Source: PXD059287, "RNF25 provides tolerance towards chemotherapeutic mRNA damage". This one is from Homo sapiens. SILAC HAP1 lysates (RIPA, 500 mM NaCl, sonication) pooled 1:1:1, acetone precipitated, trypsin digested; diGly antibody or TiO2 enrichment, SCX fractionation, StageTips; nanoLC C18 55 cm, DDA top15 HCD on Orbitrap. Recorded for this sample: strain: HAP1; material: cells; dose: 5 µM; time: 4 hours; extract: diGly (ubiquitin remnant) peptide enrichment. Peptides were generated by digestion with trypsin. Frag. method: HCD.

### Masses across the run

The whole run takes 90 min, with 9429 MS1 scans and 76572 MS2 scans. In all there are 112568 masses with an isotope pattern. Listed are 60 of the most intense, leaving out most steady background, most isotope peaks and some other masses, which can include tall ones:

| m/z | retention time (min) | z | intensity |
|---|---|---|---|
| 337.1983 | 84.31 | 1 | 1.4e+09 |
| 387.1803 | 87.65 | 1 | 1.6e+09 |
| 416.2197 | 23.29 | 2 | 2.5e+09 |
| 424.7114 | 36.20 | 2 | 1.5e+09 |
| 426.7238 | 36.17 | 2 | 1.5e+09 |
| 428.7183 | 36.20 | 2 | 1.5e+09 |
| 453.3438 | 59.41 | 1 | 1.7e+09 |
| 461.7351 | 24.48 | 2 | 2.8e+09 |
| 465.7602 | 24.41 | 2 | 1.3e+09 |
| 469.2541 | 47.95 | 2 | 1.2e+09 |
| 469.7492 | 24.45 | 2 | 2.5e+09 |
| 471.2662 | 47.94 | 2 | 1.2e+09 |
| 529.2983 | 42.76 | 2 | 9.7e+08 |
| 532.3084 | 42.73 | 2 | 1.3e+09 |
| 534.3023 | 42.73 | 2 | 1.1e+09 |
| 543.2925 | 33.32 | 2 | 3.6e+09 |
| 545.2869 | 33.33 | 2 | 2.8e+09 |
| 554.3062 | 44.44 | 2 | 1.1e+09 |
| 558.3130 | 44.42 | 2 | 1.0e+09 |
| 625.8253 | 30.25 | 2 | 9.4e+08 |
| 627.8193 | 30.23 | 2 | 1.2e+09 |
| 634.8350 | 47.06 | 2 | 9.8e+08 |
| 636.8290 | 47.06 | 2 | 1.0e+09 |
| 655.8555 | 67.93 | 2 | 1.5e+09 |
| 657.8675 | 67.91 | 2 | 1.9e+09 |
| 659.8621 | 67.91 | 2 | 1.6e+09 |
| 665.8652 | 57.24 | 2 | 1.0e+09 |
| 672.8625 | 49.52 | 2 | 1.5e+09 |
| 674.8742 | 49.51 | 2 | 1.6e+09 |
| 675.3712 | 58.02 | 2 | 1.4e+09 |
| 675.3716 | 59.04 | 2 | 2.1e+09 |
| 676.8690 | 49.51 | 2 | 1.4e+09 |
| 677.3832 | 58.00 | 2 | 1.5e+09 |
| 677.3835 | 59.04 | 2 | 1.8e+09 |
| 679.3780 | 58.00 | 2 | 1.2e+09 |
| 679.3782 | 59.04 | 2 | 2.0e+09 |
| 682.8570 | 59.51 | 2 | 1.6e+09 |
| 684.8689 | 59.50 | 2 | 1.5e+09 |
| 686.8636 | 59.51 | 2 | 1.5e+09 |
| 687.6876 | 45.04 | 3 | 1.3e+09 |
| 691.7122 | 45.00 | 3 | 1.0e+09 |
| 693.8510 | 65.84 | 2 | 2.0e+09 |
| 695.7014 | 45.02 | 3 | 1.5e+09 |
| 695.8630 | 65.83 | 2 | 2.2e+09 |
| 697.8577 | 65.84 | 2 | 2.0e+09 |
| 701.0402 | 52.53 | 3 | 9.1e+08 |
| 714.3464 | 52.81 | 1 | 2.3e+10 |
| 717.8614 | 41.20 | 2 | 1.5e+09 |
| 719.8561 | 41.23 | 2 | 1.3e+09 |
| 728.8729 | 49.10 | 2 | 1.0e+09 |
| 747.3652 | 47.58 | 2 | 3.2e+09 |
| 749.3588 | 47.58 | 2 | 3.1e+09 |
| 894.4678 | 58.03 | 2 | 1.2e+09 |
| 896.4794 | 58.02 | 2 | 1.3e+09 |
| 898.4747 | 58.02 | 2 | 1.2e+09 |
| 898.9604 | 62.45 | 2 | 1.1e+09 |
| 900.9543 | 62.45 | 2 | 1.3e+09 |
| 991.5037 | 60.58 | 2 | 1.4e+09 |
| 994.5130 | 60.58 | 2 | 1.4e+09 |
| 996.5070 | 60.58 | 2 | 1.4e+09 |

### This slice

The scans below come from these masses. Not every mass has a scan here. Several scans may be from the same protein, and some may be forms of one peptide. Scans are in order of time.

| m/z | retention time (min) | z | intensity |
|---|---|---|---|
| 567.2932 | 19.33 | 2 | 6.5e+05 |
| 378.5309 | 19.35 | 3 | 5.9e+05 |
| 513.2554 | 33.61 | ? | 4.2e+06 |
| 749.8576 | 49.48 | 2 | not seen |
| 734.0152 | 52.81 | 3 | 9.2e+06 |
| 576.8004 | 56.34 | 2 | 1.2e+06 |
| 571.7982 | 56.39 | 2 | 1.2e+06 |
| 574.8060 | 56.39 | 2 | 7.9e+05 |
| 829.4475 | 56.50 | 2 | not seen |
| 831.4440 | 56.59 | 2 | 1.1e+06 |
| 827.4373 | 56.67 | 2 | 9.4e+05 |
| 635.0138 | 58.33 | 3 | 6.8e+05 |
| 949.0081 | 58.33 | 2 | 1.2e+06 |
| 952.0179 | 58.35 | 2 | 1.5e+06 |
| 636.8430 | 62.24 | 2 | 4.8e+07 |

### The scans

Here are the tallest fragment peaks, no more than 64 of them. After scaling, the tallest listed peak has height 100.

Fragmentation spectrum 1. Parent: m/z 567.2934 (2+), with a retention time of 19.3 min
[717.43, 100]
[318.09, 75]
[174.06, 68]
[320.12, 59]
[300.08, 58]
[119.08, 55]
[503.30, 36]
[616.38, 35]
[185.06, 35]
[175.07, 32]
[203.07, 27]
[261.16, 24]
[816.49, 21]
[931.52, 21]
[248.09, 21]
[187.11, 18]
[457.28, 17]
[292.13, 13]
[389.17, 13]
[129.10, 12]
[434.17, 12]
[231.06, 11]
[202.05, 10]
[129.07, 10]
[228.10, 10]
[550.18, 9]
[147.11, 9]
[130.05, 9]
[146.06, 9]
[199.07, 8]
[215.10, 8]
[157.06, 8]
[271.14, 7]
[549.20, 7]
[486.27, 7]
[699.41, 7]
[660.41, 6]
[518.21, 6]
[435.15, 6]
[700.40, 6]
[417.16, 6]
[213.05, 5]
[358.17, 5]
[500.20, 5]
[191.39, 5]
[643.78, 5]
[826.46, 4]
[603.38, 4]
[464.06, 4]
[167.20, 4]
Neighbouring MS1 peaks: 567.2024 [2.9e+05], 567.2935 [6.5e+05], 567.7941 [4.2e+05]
Identified fragments: y1 +K = 147.11, y2 +N = 261.16, y3 +K[GG] = 503.30, y4 +L = 616.38, y5 +T = 717.43, y6 +V = 816.49, y7 +D = 931.52, b2 +DS = 203.07, b3 +D = 318.09, b4 +V = 417.16, b5 +T = 518.21, y1-H2O = 129.10, y3-NH3 = 486.27, y5-H2O = 699.41, y5-NH3 = 700.40, b2-H2O = 185.06, b3-H2O = 300.08, b5-H2O = 500.20, a2 = 175.07, a4 = 389.17, int DV-CO = 187.11, int DV = 215.10, int TLK[GG] = 457.28
Match: DSDVTLK[GG]NK
ID confidence: 99%

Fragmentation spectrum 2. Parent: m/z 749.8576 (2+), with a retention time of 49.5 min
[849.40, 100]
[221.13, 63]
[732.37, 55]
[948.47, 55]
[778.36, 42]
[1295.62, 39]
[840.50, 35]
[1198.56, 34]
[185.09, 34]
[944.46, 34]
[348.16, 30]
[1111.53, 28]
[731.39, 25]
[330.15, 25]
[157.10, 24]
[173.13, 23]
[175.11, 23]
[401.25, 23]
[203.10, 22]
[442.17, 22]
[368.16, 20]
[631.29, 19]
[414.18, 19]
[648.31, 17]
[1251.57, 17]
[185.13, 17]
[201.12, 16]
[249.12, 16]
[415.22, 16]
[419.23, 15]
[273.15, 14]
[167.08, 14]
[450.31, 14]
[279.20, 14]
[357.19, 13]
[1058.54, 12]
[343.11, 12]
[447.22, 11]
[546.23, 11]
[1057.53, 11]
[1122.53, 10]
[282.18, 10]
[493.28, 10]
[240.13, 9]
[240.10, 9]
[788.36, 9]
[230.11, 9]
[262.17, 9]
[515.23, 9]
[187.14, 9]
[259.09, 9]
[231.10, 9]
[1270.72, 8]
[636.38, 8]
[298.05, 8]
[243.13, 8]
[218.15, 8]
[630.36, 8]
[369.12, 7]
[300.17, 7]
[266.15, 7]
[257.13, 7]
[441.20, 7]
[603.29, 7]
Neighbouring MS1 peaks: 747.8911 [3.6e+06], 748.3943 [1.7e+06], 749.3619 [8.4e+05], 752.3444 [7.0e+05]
Identified fragments: y4 = 546.23, y5 +K[+114.0429] = 788.36, y7 +GV = 944.46, y8 +I = 1057.53, b2 +C[+125.0477]N = 343.11, b3 +V = 442.17, a3 = 414.18, y8 13C = 1058.54
Match: C[+125.0477]NVIGVK[+114.0429]NC[+125.0477]GK
ID confidence: 65%
Also possible: C[+125.0477]NVIGVKNC[+125.0477]GK[+114.0429] (confidence 25%)
Localization is not certain.

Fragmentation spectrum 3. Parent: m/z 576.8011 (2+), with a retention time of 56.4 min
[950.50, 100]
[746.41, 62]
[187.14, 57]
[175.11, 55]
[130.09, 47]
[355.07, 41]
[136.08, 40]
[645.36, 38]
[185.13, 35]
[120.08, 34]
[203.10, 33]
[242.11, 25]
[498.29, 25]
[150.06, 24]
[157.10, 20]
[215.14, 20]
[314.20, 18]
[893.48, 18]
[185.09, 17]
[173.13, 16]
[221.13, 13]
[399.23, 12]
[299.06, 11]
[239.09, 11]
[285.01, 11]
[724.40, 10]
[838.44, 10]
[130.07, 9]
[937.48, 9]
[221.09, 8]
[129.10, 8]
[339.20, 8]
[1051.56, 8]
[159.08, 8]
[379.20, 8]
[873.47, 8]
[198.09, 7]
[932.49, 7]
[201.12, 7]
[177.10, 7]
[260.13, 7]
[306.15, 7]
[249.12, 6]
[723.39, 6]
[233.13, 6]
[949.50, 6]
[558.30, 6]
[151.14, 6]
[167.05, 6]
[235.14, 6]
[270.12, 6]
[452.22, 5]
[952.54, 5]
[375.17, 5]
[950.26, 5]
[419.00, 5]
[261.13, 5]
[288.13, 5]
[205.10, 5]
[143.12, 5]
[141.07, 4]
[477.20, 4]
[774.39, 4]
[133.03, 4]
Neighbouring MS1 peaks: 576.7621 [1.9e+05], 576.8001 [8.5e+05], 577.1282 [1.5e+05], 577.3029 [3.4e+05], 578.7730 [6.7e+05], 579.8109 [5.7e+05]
Identified fragments: y1 +R[Label:13C(6)15N(4)] = 185.13, y3 +VD = 399.23, y4 +V = 498.29, y5 +F = 645.36, y6 +T = 746.41, y7 +F = 893.48, y8 +G = 950.50, y9 +T = 1051.56, b2 +TT = 203.10, b3 +G = 260.13, y8-H2O = 932.49, b2-H2O = 185.09, b3-H2O = 242.11, a2 = 175.11, int TG-H2O = 141.07, int TG = 159.08, int GF-CO = 177.10, int GF = 205.10, int FT-CO = 221.13, int FT = 249.12, int TGF-H2O = 288.13, int TGF = 306.15, imm(F) = 120.08
Match: TTGFTFVVDR[Label:13C(6)15N(4)]
ID confidence: 99%

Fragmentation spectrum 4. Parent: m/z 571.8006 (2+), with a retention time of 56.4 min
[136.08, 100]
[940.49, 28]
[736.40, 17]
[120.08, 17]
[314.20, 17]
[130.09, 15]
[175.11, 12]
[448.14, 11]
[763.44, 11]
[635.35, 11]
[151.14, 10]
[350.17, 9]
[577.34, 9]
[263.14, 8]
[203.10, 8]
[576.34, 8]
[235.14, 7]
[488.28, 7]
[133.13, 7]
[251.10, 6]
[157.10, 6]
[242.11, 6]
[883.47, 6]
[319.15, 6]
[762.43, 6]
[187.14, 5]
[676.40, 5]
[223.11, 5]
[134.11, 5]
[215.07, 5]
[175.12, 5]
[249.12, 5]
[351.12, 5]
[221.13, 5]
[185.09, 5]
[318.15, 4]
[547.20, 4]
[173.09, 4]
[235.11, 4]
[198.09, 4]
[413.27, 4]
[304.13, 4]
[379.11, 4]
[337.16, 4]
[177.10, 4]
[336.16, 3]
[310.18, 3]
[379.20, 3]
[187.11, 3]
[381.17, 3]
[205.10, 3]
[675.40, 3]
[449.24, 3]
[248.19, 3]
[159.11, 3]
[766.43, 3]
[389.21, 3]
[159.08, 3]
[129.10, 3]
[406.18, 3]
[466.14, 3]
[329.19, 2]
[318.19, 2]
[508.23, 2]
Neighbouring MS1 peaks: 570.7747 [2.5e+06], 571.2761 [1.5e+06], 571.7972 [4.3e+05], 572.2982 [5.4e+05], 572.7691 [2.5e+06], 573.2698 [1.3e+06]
Compared with scan 3, the neutral mass is about 10.00 Da lighter. The peaks in common include scan 3's b2. Shifted by that mass: that scan's y1 to 175.12, y4 to 488.28, y5 to 635.35, y6 to 736.40, y7 to 883.47.
Identified fragments: y1 +R = 175.12, y3 +VD = 389.21, y4 +V = 488.28, y5 +F = 635.35, y6 +T = 736.40, y7 +F = 883.47, y8 +G = 940.49, b2 +TT = 203.10, b2-H2O = 185.09, b3-H2O = 242.11, a2 = 175.11, imm(F) = 120.08
Match: TTGFTFVVDR
ID confidence: 90%

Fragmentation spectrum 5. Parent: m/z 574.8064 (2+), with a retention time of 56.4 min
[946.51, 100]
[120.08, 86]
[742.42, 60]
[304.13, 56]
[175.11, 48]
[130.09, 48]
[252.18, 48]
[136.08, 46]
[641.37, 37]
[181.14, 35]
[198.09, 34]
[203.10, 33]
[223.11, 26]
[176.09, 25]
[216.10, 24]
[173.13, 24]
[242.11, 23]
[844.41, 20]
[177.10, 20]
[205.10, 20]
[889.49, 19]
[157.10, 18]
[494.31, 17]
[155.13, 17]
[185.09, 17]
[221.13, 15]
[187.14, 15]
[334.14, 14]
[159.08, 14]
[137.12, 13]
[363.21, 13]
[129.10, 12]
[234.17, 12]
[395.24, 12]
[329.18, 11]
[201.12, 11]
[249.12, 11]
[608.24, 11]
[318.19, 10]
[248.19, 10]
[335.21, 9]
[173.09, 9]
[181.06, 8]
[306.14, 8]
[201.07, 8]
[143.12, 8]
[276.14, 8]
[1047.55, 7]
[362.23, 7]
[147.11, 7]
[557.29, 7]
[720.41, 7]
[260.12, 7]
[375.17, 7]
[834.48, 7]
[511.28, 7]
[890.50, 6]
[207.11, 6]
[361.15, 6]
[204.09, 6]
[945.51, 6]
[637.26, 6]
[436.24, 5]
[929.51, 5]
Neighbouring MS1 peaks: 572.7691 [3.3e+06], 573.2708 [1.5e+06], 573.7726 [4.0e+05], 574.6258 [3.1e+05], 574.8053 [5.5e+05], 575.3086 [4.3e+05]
Relative to scan 4, this peptide measures about 6.01 Da heavier. The peaks in common include that scan's b2. Shifted by that mass: that scan's y1 to 181.14, y4 to 494.31, y5 to 641.37, y6 to 742.42, y7 to 889.49.
Identified fragments: y1 +R[Label:13C(6)] = 181.14, y3 +VD = 395.24, y4 +V = 494.31, y5 +F = 641.37, y6 +T = 742.42, y7 +F = 889.49, y8 +G = 946.51, y9 +T = 1047.55, b2 +TT = 203.10, b3 +G = 260.12, y7-H2O++ = 436.24, b2-H2O = 185.09, b3-H2O = 242.11, a2 = 175.11, int TG = 159.08, int GF-CO = 177.10, int GF = 205.10, int FT-CO = 221.13, int FT = 249.12, int TGF = 306.14, imm(F) = 120.08
Match: TTGFTFVVDR[Label:13C(6)]
ID confidence: 99%

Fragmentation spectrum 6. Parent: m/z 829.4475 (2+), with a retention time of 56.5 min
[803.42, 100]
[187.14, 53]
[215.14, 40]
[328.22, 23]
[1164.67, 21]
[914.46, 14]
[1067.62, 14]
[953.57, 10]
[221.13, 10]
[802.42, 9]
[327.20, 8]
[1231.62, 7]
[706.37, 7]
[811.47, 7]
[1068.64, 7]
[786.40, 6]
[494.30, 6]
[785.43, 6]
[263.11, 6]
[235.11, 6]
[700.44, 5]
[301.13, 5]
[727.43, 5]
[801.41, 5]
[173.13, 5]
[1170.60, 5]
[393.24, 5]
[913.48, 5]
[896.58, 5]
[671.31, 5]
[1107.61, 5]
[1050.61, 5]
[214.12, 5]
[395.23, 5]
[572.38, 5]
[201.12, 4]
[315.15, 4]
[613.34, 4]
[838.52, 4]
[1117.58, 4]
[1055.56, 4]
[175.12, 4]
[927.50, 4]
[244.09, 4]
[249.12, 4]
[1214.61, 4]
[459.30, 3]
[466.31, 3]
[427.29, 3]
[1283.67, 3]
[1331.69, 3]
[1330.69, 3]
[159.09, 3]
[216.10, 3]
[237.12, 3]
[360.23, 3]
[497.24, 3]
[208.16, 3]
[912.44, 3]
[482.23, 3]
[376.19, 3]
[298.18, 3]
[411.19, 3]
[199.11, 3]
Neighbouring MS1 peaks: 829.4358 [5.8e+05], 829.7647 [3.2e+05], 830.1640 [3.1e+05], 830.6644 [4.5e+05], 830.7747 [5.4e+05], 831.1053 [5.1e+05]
Identified fragments: y2 +GK[Label:2H(4)] = 208.16, y4 +AN = 393.24, y7 +PSE = 706.37, y8 +P = 803.42, y10 +WQ = 1117.58, y11 +N = 1231.62, y12 +V = 1330.69, b2 +TI = 215.14, b3 +I = 328.22, b4 +V = 427.29, b6 +NW = 727.43, y8-H2O = 785.43, y8-NH3 = 786.40, y9-H2O = 913.48, y9-NH3 = 914.46, a2 = 187.14, int VN = 214.12, int NW = 301.13, int WQ = 315.15, int IVN = 327.20, int PPSE = 411.19, int PPSEA = 482.23, imm(W) = 159.09, y12 13C = 1331.69
Match: TIIVNWQPPSEANGK[Label:2H(4)]
ID confidence: 99%

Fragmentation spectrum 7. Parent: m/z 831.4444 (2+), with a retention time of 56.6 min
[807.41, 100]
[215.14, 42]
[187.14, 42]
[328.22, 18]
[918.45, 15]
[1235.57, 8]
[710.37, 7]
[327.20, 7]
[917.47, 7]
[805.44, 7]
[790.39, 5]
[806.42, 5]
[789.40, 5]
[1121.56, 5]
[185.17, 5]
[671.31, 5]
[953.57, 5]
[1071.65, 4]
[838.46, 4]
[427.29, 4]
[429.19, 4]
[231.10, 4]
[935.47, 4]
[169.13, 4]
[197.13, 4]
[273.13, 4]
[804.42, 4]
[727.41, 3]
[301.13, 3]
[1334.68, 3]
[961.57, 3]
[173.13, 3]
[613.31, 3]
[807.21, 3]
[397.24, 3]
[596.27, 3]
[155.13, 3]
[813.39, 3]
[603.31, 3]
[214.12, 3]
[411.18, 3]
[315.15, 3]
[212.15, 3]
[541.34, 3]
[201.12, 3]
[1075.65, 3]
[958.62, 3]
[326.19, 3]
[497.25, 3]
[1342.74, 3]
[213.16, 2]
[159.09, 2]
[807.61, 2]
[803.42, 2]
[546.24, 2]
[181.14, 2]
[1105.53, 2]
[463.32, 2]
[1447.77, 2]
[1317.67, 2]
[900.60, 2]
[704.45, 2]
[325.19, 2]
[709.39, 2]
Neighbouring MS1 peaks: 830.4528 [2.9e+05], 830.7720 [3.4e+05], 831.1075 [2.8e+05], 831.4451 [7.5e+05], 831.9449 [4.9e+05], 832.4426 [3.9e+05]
Against scan 6, the neutral mass is about 3.99 Da heavier. Recurring here: scan 6's b2, b3, b4 and b6. Shifted by that mass: that scan's y7 to 710.37, y8 to 807.41, y10 to 1121.56, y12 to 1334.68.
Identified fragments: y1 +K[Label:13C(6)15N(2)] = 155.13, y2 +G = 212.15, y3 +N = 326.19, y6 +SEA = 613.31, y7 +P = 710.37, y8 +P = 807.41, y9 +Q = 935.47, y10 +W = 1121.56, y11 +N = 1235.57, y12 +V = 1334.68, b2 +TI = 215.14, b3 +I = 328.22, b4 +V = 427.29, b5 +N = 541.34, b6 +W = 727.41, y6-NH3 = 596.27, y8-H2O = 789.40, y8-NH3 = 790.39, y9-H2O = 917.47, y9-NH3 = 918.45, b2-H2O = 197.13, b6-H2O = 709.39, b7-NH3 = 838.46, a2 = 187.14, int IV-CO = 185.17, int IV = 213.16, int VN = 214.12, int NW-CO = 273.13, int NW = 301.13, int WQ = 315.15, int IVN = 327.20, int PPSE = 411.18, int NWQ = 429.19, imm(W) = 159.09
Match: TIIVNWQPPSEANGK[Label:13C(6)15N(2)]
ID confidence: 99%

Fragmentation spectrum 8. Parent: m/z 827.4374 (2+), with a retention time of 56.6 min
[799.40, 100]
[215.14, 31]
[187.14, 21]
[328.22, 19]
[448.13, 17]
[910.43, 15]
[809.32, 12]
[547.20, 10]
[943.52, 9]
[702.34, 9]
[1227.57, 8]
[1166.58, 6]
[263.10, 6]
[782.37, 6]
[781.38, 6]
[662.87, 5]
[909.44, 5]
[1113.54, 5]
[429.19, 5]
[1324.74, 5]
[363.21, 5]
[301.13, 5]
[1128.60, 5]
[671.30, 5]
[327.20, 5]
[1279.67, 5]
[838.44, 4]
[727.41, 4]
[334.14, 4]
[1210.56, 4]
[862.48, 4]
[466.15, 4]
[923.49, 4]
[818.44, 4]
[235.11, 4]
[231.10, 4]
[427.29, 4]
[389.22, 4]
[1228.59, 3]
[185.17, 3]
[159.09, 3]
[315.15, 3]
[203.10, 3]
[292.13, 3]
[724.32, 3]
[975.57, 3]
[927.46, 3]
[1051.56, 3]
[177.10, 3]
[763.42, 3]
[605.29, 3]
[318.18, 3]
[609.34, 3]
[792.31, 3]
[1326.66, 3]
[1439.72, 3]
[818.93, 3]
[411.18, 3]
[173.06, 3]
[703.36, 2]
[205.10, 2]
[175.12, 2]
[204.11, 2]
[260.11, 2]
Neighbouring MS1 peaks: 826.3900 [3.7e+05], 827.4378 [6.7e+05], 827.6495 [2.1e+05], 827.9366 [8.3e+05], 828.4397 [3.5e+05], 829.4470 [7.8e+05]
Relative to scan 6, this peptide measures about 4.02 Da lighter. Recurring here: that scan's b2, b3, b4 and b6. Shifted by that mass: scan 6's y4 to 389.22, y7 to 702.34, y8 to 799.40, y10 to 1113.54, y12 to 1326.66.
Identified fragments: y3 +NGK = 318.18, y4 +A = 389.22, y6 +SE = 605.29, y7 +P = 702.34, y8 +P = 799.40, y9 +Q = 927.46, y10 +W = 1113.54, y11 +N = 1227.57, y12 +V = 1326.66, y13 +I = 1439.72, b2 +TI = 215.14, b3 +I = 328.22, b4 +V = 427.29, b6 +NW = 727.41, y8-H2O = 781.38, y8-NH3 = 782.37, y9-H2O = 909.44, y9-NH3 = 910.43, y11-NH3 = 1210.56, b7-NH3 = 838.44, a2 = 187.14, p-H2O++ = 818.44, p-NH3++ = 818.93, int NW = 301.13, int WQ = 315.15, int IVN = 327.20, int NWQ = 429.19, imm(W) = 159.09
Match: TIIVNWQPPSEANGK
ID confidence: 99%

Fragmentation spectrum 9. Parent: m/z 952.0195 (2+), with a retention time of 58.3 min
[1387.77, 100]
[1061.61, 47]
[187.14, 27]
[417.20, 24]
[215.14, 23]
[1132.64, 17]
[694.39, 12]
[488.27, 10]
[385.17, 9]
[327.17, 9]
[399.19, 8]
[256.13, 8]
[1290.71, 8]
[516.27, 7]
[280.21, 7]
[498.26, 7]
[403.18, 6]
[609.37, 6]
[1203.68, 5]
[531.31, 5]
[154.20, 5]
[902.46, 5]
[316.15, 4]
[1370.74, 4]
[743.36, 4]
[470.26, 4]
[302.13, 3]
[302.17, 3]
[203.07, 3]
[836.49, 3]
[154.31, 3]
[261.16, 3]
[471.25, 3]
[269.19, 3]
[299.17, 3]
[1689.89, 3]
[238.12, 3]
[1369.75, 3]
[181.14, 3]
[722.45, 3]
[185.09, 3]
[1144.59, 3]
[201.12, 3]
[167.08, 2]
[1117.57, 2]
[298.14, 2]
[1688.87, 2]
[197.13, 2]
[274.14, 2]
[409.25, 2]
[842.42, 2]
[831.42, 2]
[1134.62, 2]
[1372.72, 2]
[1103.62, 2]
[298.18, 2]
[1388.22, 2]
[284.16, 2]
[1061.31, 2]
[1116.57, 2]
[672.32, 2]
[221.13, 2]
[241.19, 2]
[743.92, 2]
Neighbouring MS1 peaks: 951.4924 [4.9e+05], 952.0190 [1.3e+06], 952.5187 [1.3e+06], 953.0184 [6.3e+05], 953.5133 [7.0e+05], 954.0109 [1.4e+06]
Identified fragments: y1 +R[Label:13C(6)] = 181.14, y2 +V = 280.21, y3 +E = 409.25, y5 +SL = 609.37, y6 +L = 722.45, y7 +N = 836.49, y9 +PQ = 1061.61, y9++ = 531.31, y10 +A = 1132.64, y11 +A = 1203.68, y12 +S = 1290.71, y13 +P = 1387.77, y13++ = 694.39, y14++ +V = 743.92, b2 +TL = 215.14, b3 +S = 302.17, b4 +D = 417.20, b5 +V = 516.27, b9 = 842.42, y13-H2O = 1369.75, y13-NH3 = 1370.74, b2-H2O = 197.13, b3-H2O = 284.16, b4-H2O = 399.19, b5-H2O = 498.26, a2 = 187.14, a5 = 488.27, int PS-H2O = 167.08, int PS = 185.09, int LS = 201.12, int SD = 203.07, int PSA-H2O = 238.12, int PSA = 256.13, int LSD-H2O = 298.14, int SDV = 302.13, int LSD = 316.15, int PSAA = 327.17
Match: TLSDVPSAAPQNLSLEVR[Label:13C(6)]
ID confidence: 99%

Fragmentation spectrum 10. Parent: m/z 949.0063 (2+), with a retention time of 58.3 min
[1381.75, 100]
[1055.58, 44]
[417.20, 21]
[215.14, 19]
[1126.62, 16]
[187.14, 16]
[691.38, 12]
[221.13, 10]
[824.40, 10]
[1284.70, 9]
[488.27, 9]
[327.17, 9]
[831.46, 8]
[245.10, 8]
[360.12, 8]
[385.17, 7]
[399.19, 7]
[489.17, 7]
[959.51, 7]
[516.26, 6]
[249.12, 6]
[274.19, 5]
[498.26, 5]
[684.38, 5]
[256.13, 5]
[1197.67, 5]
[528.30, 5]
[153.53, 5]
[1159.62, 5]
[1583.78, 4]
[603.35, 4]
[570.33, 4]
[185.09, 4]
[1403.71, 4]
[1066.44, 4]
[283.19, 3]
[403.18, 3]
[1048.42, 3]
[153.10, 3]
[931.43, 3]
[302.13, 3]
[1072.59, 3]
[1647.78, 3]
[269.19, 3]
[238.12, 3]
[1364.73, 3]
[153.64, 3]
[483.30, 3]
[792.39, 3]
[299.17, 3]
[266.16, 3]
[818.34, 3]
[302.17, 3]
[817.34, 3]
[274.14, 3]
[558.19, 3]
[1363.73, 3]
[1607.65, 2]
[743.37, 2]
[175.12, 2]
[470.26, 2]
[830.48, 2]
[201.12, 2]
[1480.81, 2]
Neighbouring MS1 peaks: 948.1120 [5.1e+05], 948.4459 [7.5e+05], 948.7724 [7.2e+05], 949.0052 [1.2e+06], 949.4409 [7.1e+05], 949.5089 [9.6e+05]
Compared with scan 9, the neutral mass is about 6.03 Da lighter. Recurring here: scan 9's b2, b3 and b4. Moved by the same mass: scan 9's y1 to 175.12, y2 to 274.19, y5 to 603.35, y7 to 830.48, y9 to 1055.58.
Identified fragments: y1 +R = 175.12, y2 +V = 274.19, y5 +SLE = 603.35, y7 +NL = 830.48, y9 +PQ = 1055.58, y9++ = 528.30, y10 +A = 1126.62, y11 +A = 1197.67, y12 +S = 1284.70, y13 +P = 1381.75, y13++ = 691.38, y14 +V = 1480.81, b2 +TL = 215.14, b3 +S = 302.17, b4 +D = 417.20, y13-H2O = 1363.73, y13-NH3 = 1364.73, b4-H2O = 399.19, b5-H2O = 498.26, a2 = 187.14, int PS = 185.09, int LS = 201.12, int PSA-H2O = 238.12, int PSA = 256.13, int SDV = 302.13, int PSAA = 327.17
Match: TLSDVPSAAPQNLSLEVR
ID confidence: 99%

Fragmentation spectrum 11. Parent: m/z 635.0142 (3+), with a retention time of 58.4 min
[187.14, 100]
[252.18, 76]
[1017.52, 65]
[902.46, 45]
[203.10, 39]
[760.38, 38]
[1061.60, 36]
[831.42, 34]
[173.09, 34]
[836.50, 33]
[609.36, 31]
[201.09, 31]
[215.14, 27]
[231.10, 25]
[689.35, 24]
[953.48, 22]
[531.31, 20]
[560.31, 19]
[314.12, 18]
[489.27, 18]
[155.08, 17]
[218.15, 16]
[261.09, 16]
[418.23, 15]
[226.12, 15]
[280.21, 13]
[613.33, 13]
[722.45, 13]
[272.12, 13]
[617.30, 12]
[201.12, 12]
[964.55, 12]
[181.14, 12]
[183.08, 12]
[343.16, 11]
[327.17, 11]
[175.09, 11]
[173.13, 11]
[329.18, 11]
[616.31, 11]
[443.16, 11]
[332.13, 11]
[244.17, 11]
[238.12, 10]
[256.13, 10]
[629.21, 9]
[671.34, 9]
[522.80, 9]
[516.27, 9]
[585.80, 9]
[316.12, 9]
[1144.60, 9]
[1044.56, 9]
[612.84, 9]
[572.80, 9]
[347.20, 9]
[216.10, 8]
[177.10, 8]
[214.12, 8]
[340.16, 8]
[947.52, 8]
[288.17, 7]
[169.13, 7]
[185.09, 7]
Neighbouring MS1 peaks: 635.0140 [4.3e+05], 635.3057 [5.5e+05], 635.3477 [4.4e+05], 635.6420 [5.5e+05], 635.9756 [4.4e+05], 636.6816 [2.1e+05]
Same neutral mass as scan 9, in a different charge state and at about the same time. Recurring here: that scan's b5, y1, y2, y5, y6, y7, y9 and y9++.
Identified fragments: y1 +R[Label:13C(6)] = 181.14, y2 +V = 280.21, y5 +SLE = 609.36, y6 +L = 722.45, y7 +N = 836.50, y8 +Q = 964.55, y9 +P = 1061.60, y9++ = 531.31, b2 +TL = 215.14, b5 +SDV = 516.27, y8-NH3 = 947.52, y9-NH3++ = 522.80, a2 = 187.14, int PSA-H2O = 238.12, int PSA = 256.13, int PSAA = 327.17, int PQN = 340.16
Match: TLSDVPSAAPQNLSLEVR[Label:13C(6)]
ID confidence: 99%

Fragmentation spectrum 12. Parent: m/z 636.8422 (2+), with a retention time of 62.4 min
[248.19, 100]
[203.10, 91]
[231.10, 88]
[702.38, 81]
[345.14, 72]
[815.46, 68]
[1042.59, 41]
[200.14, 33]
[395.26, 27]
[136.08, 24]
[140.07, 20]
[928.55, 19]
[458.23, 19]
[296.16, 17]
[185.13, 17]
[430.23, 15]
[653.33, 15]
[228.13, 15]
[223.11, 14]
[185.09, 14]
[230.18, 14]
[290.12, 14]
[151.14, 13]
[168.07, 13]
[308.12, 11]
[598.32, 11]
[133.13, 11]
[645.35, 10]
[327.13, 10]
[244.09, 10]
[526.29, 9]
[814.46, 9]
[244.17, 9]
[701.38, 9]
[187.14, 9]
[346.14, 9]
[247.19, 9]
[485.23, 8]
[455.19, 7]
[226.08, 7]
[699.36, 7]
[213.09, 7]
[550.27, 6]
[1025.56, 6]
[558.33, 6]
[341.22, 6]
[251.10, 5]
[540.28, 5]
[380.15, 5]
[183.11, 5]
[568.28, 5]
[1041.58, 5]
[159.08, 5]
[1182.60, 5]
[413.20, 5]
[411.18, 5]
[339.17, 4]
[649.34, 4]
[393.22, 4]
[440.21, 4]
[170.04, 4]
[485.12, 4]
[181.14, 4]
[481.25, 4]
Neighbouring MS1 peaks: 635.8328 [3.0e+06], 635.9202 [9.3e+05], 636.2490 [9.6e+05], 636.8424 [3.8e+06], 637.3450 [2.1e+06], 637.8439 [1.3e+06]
Identified fragments: y1 +K[Label:2H(4)] = 151.14, y2 +P = 248.19, y3 +F = 395.26, y4 +Y = 558.33, y5 +S = 645.35, y6 +G = 702.38, y7 +L = 815.46, y8 +L = 928.55, y9 +N = 1042.59, b2 +TE = 231.10, b3 +N = 345.14, b4 +L = 458.23, y1-H2O = 133.13, y2-H2O = 230.18, y9-NH3 = 1025.56, b2-H2O = 213.09, b3-H2O = 327.13, b4-H2O = 440.21, a2 = 203.10, a4 = 430.23, int NL-CO = 200.14, int SY-CO = 223.11, int EN-H2O = 226.08, int NL = 228.13, int EN = 244.09, int SY = 251.10, int GSY-H2O = 290.12, int GSY = 308.12, int NLL = 341.22, int GSYF = 455.19, imm(Y) = 136.08
Match: TENLLGSYFPK[Label:2H(4)]
ID confidence: 99%

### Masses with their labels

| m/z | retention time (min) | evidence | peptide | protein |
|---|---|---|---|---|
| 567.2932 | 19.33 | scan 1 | DSDVTLK[GG]NK | EHMT1 |
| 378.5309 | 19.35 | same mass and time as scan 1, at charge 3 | DSDVTLK[GG]NK | EHMT1 |
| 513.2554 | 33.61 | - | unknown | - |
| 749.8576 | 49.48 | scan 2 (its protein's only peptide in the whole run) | C[+125.0477]NVIGVK[+114.0429]NC[+125.0477]GK (site uncertain) | RHOT1 (rests on one peptide) |
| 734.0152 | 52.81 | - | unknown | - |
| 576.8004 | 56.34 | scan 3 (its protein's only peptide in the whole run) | TTGFTFVVDR[Label:13C(6)15N(4)] | LCLAT1 (rests on one peptide) |
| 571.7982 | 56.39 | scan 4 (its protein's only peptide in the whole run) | TTGFTFVVDR | LCLAT1 (rests on one peptide) |
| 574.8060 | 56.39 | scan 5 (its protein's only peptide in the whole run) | TTGFTFVVDR[Label:13C(6)] | LCLAT1 (rests on one peptide) |
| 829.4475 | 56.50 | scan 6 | TIIVNWQPPSEANGK[Label:2H(4)] | NEO1 |
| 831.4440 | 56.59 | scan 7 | TIIVNWQPPSEANGK[Label:13C(6)15N(2)] | NEO1 |
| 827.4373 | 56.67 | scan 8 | TIIVNWQPPSEANGK | NEO1 |
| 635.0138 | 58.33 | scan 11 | TLSDVPSAAPQNLSLEVR[Label:13C(6)] | NEO1 |
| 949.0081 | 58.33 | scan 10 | TLSDVPSAAPQNLSLEVR | NEO1 |
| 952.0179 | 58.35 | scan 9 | TLSDVPSAAPQNLSLEVR[Label:13C(6)] | NEO1 |
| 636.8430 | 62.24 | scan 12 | TENLLGSYFPK[Label:2H(4)] | PSME1 |

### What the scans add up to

- Scans 6, 7, 8, 9, 10 and 11: 2 peptides of Neogenin (NEO1, Q92859). These scans cover residues 628-645 and 972-986 of its 1461 residues.